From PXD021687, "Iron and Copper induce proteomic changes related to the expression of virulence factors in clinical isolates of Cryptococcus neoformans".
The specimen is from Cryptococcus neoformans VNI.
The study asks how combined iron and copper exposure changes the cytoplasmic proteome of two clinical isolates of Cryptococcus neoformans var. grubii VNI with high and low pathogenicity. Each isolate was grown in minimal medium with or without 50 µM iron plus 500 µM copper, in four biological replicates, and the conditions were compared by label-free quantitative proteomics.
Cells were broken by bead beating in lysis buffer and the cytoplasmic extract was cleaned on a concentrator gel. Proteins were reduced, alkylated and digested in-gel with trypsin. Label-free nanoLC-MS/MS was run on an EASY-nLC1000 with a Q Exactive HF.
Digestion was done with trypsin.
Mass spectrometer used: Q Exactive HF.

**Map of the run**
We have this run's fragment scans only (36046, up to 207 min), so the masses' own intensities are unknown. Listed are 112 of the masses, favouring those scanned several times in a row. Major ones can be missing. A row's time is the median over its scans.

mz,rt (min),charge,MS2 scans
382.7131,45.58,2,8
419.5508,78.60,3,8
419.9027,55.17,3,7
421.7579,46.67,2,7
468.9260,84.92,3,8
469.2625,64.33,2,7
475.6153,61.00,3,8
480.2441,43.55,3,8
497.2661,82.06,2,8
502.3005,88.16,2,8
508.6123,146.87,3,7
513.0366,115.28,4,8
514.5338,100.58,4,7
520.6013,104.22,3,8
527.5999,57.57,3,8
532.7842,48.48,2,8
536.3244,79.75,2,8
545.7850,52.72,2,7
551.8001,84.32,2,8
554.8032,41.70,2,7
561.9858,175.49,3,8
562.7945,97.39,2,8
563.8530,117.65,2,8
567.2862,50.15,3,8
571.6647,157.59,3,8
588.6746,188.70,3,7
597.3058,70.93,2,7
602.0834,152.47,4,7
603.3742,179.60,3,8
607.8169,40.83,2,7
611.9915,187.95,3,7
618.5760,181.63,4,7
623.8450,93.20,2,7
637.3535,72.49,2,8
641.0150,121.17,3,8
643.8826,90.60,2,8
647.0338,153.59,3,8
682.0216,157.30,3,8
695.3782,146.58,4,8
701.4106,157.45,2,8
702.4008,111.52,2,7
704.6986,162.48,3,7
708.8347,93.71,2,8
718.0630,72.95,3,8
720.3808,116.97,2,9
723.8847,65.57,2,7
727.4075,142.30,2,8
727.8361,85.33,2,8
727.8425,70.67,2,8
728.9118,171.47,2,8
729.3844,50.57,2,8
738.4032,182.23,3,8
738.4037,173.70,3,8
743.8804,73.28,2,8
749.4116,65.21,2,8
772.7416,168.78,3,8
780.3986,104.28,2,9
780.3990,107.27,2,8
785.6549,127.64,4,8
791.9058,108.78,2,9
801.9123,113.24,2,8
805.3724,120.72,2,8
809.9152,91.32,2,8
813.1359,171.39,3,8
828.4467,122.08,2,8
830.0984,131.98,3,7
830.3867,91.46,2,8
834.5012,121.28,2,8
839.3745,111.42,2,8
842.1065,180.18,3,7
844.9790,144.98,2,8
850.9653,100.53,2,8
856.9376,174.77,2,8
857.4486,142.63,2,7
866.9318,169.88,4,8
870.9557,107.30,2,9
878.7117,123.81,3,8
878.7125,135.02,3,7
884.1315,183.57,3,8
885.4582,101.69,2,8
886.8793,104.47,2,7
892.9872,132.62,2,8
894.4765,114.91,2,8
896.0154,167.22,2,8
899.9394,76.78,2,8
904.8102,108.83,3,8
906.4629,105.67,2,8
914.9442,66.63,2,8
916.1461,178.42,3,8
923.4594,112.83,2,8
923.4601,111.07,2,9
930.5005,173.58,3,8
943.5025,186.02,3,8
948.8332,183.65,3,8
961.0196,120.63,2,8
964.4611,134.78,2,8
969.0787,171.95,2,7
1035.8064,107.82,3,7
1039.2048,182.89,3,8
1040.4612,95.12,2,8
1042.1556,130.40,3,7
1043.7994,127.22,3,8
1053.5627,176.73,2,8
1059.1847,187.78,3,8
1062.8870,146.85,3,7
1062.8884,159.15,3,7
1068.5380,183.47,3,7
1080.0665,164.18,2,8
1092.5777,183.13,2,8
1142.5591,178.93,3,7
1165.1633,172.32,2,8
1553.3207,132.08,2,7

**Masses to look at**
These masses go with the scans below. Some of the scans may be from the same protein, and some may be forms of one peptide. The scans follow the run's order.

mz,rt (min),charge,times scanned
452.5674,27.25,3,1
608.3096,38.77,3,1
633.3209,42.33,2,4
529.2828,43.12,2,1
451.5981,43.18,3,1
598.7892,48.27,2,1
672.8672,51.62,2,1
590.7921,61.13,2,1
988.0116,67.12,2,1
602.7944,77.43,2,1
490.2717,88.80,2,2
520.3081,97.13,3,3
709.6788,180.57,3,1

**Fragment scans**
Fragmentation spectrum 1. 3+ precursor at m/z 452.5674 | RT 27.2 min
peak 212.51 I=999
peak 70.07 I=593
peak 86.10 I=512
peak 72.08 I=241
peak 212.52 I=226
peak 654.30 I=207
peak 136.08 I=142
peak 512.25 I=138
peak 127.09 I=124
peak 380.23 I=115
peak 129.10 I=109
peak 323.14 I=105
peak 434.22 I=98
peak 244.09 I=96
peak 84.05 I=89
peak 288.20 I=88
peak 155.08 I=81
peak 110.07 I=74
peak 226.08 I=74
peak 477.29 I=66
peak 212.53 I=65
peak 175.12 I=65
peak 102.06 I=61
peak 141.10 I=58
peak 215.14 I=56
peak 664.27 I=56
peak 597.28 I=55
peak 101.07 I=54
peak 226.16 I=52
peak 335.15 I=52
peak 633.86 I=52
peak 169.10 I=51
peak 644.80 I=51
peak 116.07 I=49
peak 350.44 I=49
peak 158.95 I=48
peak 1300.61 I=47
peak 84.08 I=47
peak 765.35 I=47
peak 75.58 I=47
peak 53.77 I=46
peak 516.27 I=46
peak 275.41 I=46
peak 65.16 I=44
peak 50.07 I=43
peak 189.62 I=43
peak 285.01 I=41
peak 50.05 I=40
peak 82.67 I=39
Ion assignments:
mz,ion
70.07,Imm-P
72.08,Imm-V
654.30,y5
136.08,Imm-Y
127.09,a2
380.23,b4
434.22,y3
84.05,Imm-Q-NH3
155.08,b2
477.29,b5
175.12,y1
597.28,y4
101.07,Imm-Q
335.15,y2
84.08,Imm-K-NH3
765.35,y6-NH3
First choice: GPKPPPQGYVC(cam)R
Conf.: firm
Protein: Nuclear protein (CNAG_02998, J9VM70)

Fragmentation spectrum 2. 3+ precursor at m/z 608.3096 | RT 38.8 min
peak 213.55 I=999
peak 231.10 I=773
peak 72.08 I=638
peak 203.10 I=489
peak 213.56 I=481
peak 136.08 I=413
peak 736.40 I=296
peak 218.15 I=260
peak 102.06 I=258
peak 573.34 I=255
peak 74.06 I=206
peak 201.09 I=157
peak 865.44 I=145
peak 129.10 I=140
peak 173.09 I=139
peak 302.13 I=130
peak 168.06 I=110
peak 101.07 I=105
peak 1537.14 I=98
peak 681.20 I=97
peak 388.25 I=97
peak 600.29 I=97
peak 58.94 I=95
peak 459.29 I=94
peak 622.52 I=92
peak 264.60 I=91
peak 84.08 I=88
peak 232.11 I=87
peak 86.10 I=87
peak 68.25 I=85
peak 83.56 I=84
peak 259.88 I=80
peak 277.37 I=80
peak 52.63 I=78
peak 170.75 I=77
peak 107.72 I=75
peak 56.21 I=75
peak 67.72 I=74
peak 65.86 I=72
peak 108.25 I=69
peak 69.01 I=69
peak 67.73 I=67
Ion assignments:
mz,ion
231.10,b2
72.08,Imm-V
203.10,a2
136.08,Imm-Y
736.40,y7
218.15,y2
102.06,Imm-E
573.34,y6
74.06,y1 2+
201.09,EA internal
865.44,y8
129.10,y1-H2O
173.09,EA-CO internal
302.13,b3
101.07,Imm-Q
388.25,y4
459.29,y5
84.08,Imm-K-NH3
First choice: TEAQKETVAEYNAAVAK
Conf.: firm
Protein: 40S ribosomal protein S6 (CNAG_01152, J9VL75)

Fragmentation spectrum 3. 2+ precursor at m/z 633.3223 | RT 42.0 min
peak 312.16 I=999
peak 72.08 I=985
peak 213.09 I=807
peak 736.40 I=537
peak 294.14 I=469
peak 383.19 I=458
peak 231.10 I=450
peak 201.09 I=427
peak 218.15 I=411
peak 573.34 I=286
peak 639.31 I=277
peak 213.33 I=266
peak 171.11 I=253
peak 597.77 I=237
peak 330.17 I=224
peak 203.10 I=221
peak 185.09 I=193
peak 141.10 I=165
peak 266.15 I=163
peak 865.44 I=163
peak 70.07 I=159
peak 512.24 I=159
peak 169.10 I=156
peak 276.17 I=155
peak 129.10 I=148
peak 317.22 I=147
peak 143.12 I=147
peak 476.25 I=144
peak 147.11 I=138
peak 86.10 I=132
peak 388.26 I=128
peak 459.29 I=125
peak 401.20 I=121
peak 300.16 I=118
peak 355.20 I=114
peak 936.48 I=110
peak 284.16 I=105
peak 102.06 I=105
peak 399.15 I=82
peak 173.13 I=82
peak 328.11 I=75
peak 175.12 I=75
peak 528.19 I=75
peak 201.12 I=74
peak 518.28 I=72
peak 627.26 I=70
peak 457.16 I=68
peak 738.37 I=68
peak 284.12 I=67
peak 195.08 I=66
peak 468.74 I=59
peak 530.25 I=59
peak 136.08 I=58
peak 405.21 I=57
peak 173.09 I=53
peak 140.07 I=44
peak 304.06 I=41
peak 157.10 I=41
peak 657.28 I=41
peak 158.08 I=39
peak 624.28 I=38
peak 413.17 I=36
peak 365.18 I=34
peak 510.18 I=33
Relative to scan 2, the neutral mass is about 557.28 Da lighter. Recurring here: that scan's y2, y4, y5, y6, y7 and y8.
Ion assignments:
mz,ion
312.16,b3-H2O
72.08,Imm-V
213.09,b2-H2O
736.40,y7
383.19,b4-H2O
231.10,b2
201.09,AE internal
218.15,y2
573.34,y6
171.11,VA internal
330.17,b3
203.10,a2
865.44,y8
512.24,b5-H2O
129.10,y1-H2O
317.22,y3
143.12,VA-CO internal
147.11,y1
388.26,y4
459.29,y5
401.20,b4
300.16,VAE internal
936.48,y9
102.06,a1
201.12,y2-NH3
518.28,y10 2+
468.74,y9 2+
530.25,b5
136.08,Imm-Y
173.09,AE-CO internal
First choice: ETVAEYNAAVAK
Conf.: firm
Protein: 40S ribosomal protein S6 (CNAG_01152, J9VL75)
Another precursor seems to contribute: APDDEVYAETR, charge 2, m/z 633.29; its peaks: b2 169.10, y1 175.12, y2 276.17, b3 284.12, b4 399.15, y3 405.21, y4 476.25, b5 528.19, b6 627.26, y5 639.31, y6 738.37

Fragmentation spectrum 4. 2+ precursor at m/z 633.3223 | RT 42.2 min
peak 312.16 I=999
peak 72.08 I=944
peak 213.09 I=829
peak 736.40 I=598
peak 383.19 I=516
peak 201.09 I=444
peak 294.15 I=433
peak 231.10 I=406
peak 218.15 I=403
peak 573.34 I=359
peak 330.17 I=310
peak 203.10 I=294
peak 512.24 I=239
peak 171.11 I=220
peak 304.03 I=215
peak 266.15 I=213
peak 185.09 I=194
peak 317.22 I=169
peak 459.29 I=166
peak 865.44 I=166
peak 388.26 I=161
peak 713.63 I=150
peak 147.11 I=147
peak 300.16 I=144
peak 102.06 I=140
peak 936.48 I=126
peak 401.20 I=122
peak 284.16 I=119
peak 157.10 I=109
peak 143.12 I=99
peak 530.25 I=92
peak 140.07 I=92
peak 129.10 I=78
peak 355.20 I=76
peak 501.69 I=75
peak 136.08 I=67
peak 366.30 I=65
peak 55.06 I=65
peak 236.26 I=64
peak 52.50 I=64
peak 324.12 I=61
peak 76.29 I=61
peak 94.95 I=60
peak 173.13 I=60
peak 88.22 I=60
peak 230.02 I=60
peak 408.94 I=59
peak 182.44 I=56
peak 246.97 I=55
The same precursor as scan 3 and at about the same time. The peaks in common include that scan's y2, y3, y4, y5, y6, y7, y8 and y9.
Ion assignments:
mz,ion
312.16,b3-H2O
72.08,Imm-V
213.09,b2-H2O
736.40,y7
383.19,b4-H2O
201.09,AE internal
231.10,b2
218.15,y2
573.34,y6
330.17,b3
203.10,a2
512.24,b5-H2O
171.11,VA internal
317.22,y3
459.29,y5
865.44,y8
388.26,y4
147.11,y1
300.16,VAE internal
102.06,a1
936.48,y9
401.20,b4
143.12,VA-CO internal
530.25,b5
129.10,y1-H2O
136.08,Imm-Y
First choice: ETVAEYNAAVAK
Conf.: firm
Protein: 40S ribosomal protein S6 (CNAG_01152, J9VL75)

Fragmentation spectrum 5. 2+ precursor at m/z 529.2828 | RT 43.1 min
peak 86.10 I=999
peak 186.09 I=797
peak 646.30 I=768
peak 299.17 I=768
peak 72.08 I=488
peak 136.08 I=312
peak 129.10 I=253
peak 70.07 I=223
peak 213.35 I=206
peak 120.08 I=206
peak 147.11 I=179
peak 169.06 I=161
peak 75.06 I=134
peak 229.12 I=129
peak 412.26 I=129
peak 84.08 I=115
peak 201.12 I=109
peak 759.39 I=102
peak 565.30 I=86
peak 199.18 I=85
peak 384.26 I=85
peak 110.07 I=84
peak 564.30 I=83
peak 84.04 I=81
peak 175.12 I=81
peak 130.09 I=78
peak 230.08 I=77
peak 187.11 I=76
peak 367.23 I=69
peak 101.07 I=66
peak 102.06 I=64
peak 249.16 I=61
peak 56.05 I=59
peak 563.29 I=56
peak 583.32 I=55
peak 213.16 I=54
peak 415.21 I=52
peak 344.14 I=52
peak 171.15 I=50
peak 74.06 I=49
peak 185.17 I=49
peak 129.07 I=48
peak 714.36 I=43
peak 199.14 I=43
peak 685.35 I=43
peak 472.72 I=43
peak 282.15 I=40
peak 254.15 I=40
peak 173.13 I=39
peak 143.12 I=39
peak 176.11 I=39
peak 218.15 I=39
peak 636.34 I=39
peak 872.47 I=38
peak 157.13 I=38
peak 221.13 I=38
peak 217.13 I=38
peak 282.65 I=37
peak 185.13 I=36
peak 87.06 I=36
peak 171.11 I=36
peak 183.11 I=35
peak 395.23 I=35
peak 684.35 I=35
Ion assignments:
mz,ion
86.10,Imm-L/I
186.09,b2
646.30,y6
299.17,b3
129.10,y1-H2O
70.07,Imm-P
147.11,y1
169.06,b2-NH3
412.26,b4
84.08,Imm-K-NH3
759.39,y7
384.26,a4
84.04,Imm-E-H2O
130.09,y1-NH3
187.11,y2-NH3
101.07,Imm-Q
102.06,Imm-E
74.06,Imm-T
282.15,b3-NH3
872.47,y8
395.23,b4-NH3
First choice: GQLIPTDEGK
Conf.: good
Protein: Nuclear protein (CNAG_02998, J9VM70)

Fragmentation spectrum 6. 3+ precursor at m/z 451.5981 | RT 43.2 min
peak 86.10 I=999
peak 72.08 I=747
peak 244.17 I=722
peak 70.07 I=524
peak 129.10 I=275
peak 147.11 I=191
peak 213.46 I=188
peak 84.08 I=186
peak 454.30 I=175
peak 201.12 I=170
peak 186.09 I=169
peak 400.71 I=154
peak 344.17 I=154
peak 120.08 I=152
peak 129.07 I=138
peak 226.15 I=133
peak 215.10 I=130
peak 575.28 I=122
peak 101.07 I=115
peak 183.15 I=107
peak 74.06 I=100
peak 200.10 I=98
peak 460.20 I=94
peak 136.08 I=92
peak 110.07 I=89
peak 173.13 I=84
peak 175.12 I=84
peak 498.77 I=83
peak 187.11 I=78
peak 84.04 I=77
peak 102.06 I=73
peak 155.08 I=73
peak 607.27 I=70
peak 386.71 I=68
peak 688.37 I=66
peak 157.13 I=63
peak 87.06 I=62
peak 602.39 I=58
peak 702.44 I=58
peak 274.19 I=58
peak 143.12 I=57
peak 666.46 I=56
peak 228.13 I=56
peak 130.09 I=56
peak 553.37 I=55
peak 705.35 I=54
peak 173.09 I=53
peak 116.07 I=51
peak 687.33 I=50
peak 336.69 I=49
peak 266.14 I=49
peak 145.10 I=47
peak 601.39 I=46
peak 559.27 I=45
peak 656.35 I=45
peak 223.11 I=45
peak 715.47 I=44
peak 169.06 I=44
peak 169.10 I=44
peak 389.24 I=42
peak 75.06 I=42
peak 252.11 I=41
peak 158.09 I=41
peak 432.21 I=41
Ion assignments:
mz,ion
86.10,Imm-L/I
72.08,Imm-V
244.17,y2
70.07,Imm-P
129.10,y1-H2O
147.11,y1
84.08,Imm-K-NH3
454.30,y4
400.71,b8 2+
344.17,b7 2+
226.15,y2-H2O
101.07,Imm-Q
74.06,y1 2+
460.20,b5
110.07,Imm-H
498.77,b10 2+
84.04,Imm-Q-NH3
87.06,a2
666.46,y6
228.13,VQ internal
130.09,y1-NH3
553.37,y5
687.33,b7
559.27,b6
252.11,b3
432.21,a5
First choice: GGHAHVQIVPIPK
Conf.: firm
Protein: Nuclear protein (CNAG_02998, J9VM70)
Another precursor seems to contribute: AGATLVIEK, charge 2, m/z 451.27; its peaks: b2 129.07, b3 200.10, y3 389.24, y5 601.39, y6 702.44

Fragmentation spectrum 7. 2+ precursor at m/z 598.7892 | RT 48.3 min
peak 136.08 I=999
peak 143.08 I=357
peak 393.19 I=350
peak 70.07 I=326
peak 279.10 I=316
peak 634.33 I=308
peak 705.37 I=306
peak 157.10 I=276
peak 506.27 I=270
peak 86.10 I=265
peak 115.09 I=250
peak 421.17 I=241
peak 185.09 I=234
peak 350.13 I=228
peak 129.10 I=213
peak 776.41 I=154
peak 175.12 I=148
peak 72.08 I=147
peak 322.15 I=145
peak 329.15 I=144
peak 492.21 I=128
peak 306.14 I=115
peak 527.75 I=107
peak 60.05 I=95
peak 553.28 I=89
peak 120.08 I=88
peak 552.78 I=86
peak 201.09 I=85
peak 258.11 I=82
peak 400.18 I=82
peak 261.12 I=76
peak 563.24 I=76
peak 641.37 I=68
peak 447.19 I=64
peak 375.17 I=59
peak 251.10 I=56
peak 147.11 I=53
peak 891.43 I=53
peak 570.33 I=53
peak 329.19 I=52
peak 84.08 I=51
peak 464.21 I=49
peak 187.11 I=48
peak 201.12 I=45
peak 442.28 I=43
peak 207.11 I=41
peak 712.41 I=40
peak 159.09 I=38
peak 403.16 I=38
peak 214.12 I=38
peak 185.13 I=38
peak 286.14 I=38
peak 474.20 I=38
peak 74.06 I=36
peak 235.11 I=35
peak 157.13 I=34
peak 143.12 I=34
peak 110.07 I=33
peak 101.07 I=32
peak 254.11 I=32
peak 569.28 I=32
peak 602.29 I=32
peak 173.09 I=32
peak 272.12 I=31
Ion assignments:
mz,ion
136.08,Imm-Y
143.08,b2
393.19,y3
279.10,YD internal
634.33,y5
705.37,y6
506.27,y4
86.10,Imm-L/I
115.09,a2
421.17,b4
350.13,AYD internal
776.41,y7
175.12,y1
322.15,y2
492.21,b5
306.14,b3
527.75,y9 2+
258.11,DAA internal
563.24,b6
641.37,y6-CH4SO
251.10,YD-CO internal
891.43,y8
570.33,y5-CH4SO
329.19,y3-CH4SO
464.21,a5
442.28,y4-CH4SO
207.11,AY-CO internal
712.41,y7-CH4SO
403.16,b4-H2O
185.13,LA internal
474.20,b5-H2O
235.11,AY internal
157.13,LA-CO internal
101.07,Imm-Q
First choice: AAYDAAQLAM(ox)R
Conf.: firm
Protein: DNA-binding protein (CNAG_00935, J9VRE8)

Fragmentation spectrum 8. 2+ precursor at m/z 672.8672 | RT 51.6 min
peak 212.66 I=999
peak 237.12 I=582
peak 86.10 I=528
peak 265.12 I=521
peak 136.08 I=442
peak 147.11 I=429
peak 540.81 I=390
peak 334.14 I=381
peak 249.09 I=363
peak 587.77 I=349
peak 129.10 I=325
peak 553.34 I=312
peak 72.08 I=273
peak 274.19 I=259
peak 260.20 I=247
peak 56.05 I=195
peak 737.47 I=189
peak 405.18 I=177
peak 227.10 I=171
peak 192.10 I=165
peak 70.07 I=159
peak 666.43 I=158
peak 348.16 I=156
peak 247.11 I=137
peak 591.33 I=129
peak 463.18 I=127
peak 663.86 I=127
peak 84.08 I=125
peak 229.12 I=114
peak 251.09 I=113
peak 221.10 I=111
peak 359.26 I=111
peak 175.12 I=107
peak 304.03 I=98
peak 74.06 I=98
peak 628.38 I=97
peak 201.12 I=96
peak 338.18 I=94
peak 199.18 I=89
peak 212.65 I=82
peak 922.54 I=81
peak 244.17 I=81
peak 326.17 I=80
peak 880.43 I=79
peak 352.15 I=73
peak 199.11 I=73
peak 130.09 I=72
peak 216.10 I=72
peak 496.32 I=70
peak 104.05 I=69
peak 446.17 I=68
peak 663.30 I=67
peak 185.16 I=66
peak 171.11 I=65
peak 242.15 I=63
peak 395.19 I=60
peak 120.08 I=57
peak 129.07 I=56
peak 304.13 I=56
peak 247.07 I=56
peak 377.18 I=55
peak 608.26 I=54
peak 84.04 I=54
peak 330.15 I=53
Ion assignments:
mz,ion
237.12,a2
86.10,Imm-L/I
265.12,b2
136.08,Imm-Y
147.11,y1
540.81,y11 2+
334.14,b3-H2O
129.10,y1-H2O
553.34,y5
72.08,Imm-V
260.20,y2
737.47,y7
405.18,b4-H2O
666.43,y6
247.11,b2-H2O
591.33,y12 2+
663.86,prec-H2O 2+
84.08,Imm-K-NH3
359.26,y3
74.06,Imm-T
922.54,y9
352.15,b3
130.09,y1-NH3
216.10,SAG internal
496.32,y4
171.11,LG internal
242.15,ALG internal
129.07,AG internal
608.26,b6
84.04,Imm-Q-NH3
First choice: YTSAGQALGHVLK
Conf.: firm
Protein: DNA-binding protein (CNAG_00935, J9VRE8)

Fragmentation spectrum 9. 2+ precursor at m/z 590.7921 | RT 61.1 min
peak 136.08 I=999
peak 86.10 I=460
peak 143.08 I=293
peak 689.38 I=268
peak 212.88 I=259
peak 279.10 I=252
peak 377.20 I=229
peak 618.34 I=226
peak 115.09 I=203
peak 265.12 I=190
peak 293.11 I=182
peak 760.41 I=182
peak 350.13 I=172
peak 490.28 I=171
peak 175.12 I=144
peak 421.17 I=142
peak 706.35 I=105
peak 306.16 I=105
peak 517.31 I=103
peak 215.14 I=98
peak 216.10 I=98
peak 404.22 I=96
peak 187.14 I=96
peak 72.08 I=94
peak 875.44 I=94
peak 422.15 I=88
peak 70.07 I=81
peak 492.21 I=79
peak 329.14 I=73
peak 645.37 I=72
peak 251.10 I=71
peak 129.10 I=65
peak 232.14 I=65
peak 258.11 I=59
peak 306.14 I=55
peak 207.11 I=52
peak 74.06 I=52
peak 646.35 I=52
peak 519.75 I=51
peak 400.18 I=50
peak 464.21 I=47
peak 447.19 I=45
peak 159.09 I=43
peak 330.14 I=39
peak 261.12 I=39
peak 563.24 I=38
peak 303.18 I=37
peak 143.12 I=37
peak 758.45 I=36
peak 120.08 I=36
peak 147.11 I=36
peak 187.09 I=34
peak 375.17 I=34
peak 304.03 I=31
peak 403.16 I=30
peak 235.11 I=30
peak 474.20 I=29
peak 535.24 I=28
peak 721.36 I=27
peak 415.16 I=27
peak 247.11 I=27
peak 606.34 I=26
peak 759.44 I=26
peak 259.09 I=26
Relative to scan 7, this peptide measures about 15.99 Da lighter. Recurring here: that scan's b2, b4, b5, b6 and y1. Moved by the same mass: scan 7's y2 to 306.16, y3 to 377.20, y4 to 490.28, y5 to 618.34, y6 to 689.38.
Ion assignments:
mz,ion
136.08,Imm-Y
86.10,Imm-L/I
143.08,b2
689.38,y6
279.10,YD internal
377.20,y3
618.34,y5
115.09,a2
760.41,y7
350.13,AYD internal
490.28,y4
175.12,y1
421.17,b4
306.16,y2
492.21,b5
251.10,YD-CO internal
258.11,DAA internal
207.11,AY-CO internal
519.75,y9 2+
464.21,a5
563.24,b6
403.16,b4-H2O
235.11,AY internal
474.20,b5-H2O
First choice: AAYDAAQLAMR
Conf.: firm
Protein: DNA-binding protein (CNAG_00935, J9VRE8)

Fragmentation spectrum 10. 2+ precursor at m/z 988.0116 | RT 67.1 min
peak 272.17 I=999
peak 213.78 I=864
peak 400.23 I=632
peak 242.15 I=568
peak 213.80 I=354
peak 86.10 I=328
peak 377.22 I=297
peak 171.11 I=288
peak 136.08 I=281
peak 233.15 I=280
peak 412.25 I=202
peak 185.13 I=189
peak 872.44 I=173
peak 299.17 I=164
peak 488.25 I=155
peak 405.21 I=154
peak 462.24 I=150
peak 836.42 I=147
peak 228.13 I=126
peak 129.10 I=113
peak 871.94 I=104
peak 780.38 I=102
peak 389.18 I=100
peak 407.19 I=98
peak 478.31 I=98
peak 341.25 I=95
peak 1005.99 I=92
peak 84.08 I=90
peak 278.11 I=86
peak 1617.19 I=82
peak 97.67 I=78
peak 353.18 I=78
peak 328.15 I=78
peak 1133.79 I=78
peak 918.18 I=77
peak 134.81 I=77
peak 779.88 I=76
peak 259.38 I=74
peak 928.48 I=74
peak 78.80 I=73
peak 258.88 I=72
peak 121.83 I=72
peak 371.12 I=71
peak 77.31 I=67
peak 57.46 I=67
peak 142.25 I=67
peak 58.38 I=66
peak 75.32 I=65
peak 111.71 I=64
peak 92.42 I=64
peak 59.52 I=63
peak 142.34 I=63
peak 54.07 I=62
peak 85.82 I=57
Ion assignments:
mz,ion
272.17,y2
86.10,Imm-L/I
171.11,b2
136.08,Imm-Y
405.21,LGSF internal
462.24,b5
228.13,b3
First choice: GLGSFGSRSVITFGSYSPR
Conf.: tentative

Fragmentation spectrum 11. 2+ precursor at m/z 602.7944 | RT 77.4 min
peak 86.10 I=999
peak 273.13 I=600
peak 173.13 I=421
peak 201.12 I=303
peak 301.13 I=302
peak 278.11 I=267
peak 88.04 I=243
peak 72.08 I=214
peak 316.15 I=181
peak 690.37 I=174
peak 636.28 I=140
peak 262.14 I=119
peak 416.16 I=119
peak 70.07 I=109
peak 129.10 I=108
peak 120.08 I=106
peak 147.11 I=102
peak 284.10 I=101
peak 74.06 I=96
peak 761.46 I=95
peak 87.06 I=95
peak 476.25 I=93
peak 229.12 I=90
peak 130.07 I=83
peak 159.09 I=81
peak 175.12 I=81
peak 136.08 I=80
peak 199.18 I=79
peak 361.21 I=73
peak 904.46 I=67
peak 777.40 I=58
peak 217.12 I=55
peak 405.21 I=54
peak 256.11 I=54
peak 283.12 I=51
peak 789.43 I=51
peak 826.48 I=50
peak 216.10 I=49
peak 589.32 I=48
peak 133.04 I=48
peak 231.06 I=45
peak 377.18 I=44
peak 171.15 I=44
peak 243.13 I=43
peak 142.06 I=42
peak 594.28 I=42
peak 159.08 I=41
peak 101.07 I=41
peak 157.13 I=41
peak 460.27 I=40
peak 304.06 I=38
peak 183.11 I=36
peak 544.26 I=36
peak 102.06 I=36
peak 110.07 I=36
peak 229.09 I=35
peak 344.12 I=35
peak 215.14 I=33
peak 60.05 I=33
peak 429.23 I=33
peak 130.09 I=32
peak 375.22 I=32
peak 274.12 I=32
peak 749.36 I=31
Ion assignments:
mz,ion
273.13,a2
301.13,b2
88.04,Imm-D
72.08,Imm-V
316.15,DVT internal
690.37,y6
262.14,y2
416.16,b3
129.10,y1-H2O
147.11,y1
284.10,b2-NH3
74.06,Imm-T
87.06,a1
159.09,Imm-W
361.21,y3
904.46,y8
283.12,b2-H2O
789.43,y7
589.32,y5
594.28,prec-NH3 2+
460.27,y4
102.06,Imm-E
429.23,VTEV internal
130.09,y1-NH3
First choice: NWDVTEVVDK
Conf.: firm
Protein: DNA-binding protein (CNAG_00935, J9VRE8)

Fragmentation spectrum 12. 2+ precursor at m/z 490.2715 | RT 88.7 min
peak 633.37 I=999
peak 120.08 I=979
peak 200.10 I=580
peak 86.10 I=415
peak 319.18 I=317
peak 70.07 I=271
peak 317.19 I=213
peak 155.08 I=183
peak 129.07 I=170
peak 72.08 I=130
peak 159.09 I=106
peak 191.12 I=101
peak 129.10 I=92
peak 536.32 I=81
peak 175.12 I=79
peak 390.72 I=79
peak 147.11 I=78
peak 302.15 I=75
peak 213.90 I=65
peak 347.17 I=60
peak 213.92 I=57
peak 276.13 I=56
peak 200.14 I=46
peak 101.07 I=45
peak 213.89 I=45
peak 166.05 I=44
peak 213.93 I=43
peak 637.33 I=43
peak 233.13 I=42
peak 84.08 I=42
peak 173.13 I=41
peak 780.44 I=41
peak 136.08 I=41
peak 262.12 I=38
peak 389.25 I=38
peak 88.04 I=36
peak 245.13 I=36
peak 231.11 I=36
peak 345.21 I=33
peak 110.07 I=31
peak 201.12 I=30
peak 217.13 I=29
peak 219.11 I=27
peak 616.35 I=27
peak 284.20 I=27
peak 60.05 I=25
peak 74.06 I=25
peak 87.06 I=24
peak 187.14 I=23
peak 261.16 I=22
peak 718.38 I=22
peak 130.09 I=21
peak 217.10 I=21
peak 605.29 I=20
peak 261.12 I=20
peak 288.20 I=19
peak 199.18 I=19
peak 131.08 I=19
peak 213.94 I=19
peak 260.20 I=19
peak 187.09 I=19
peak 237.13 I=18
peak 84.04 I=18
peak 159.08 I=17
Ion assignments:
mz,ion
633.37,y5
120.08,Imm-F
200.10,b3
86.10,Imm-L/I
319.18,a4
70.07,Imm-P
317.19,y5 2+
129.07,b2
191.12,AF-CO internal
536.32,y4
175.12,y1
390.72,y6 2+
347.17,b4
276.13,GAF internal
101.07,a2
780.44,y6
389.25,y3
245.13,FP internal
217.13,FP-CO internal
219.11,AF internal
616.35,y5-NH3
74.06,Imm-T
288.20,y2
First choice: AGAFPFTLR
Conf.: firm
Protein: DNA-binding protein (CNAG_00935, J9VRE8)

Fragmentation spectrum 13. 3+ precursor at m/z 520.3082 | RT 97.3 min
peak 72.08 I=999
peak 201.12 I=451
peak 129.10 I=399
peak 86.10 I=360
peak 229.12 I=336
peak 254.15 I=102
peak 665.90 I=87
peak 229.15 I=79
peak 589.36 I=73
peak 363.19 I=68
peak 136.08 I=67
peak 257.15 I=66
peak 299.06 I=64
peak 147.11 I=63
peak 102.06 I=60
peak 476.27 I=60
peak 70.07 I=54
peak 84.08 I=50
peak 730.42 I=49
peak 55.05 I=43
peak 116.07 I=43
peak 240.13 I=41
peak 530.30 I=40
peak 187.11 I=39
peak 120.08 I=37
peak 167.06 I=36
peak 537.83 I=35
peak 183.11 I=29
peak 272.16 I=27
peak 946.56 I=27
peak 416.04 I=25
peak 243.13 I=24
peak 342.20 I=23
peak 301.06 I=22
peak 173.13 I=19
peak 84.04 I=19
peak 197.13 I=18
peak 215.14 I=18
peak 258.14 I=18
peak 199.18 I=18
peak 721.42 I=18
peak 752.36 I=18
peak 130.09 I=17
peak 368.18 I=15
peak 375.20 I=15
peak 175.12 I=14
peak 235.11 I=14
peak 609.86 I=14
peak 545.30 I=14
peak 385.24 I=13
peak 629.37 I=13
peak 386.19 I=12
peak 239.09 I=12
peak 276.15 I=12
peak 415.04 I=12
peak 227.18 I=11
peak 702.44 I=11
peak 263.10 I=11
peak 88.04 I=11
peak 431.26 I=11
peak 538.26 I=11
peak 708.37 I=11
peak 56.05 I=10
Ion assignments:
mz,ion
201.12,b2
129.10,y1-H2O
86.10,Imm-L/I
254.15,b3-H2O
147.11,y1
84.08,Imm-K-NH3
183.11,b2-H2O
272.16,b3
173.13,a2
84.04,Imm-Q-NH3
130.09,y1-NH3
629.37,b6
First choice: SLAQKTLAALNLTSK
Conf.: good
Protein: Uncharacterized protein (CNAG_03404, J9VQ76)

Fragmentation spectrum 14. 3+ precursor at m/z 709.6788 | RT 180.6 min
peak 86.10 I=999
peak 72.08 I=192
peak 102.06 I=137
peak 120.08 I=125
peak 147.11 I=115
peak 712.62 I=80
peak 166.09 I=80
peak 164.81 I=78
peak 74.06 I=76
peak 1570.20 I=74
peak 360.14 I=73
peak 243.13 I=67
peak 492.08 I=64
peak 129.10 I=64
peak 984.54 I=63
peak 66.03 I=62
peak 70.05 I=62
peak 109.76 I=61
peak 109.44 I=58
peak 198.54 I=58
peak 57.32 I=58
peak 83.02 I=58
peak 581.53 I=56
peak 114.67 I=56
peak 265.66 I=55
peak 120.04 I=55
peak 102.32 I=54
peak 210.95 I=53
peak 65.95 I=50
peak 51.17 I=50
Ion assignments: nothing assigned
First choice: no reliable match

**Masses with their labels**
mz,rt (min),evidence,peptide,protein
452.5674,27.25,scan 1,GPKPPPQGYVC(cam)R,Nuclear protein (J9VM70)
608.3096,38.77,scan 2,TEAQKETVAEYNAAVAK,40S ribosomal protein S6 (J9VL75)
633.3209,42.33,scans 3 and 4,ETVAEYNAAVAK,40S ribosomal protein S6 (J9VL75)
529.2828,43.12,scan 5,GQLIPTDEGK,Nuclear protein (J9VM70)
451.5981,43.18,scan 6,GGHAHVQIVPIPK,Nuclear protein (J9VM70)
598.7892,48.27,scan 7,AAYDAAQLAM(ox)R,DNA-binding protein (J9VRE8)
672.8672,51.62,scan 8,YTSAGQALGHVLK,DNA-binding protein (J9VRE8)
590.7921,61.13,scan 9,AAYDAAQLAMR,DNA-binding protein (J9VRE8)
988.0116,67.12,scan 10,GLGSFGSRSVITFGSYSPR (uncertain),-
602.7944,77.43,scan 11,NWDVTEVVDK,DNA-binding protein (J9VRE8)
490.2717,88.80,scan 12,AGAFPFTLR,DNA-binding protein (J9VRE8)
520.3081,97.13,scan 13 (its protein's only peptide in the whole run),SLAQKTLAALNLTSK,Uncharacterized protein (J9VQ76) (rests on one peptide)
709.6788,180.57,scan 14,no label,-

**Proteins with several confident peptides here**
- Scans 1, 5 and 6: 3 peptides of Nuclear protein (CNAG_02998, J9VM70). These scans cover residues 382-393, 455-464 and 529-541 of its 645 residues.
- Scans 2, 3 and 4: 2 peptides of 40S ribosomal protein S6 (CNAG_01152, J9VL75). These scans cover residues 199-215 of its 237 residues.
- Scans 7, 8, 9, 11 and 12: 4 peptides of DNA-binding protein (CNAG_00935, J9VRE8). These scans cover residues 33-45, 156-166, 174-183 and 284-292 of its 392 residues.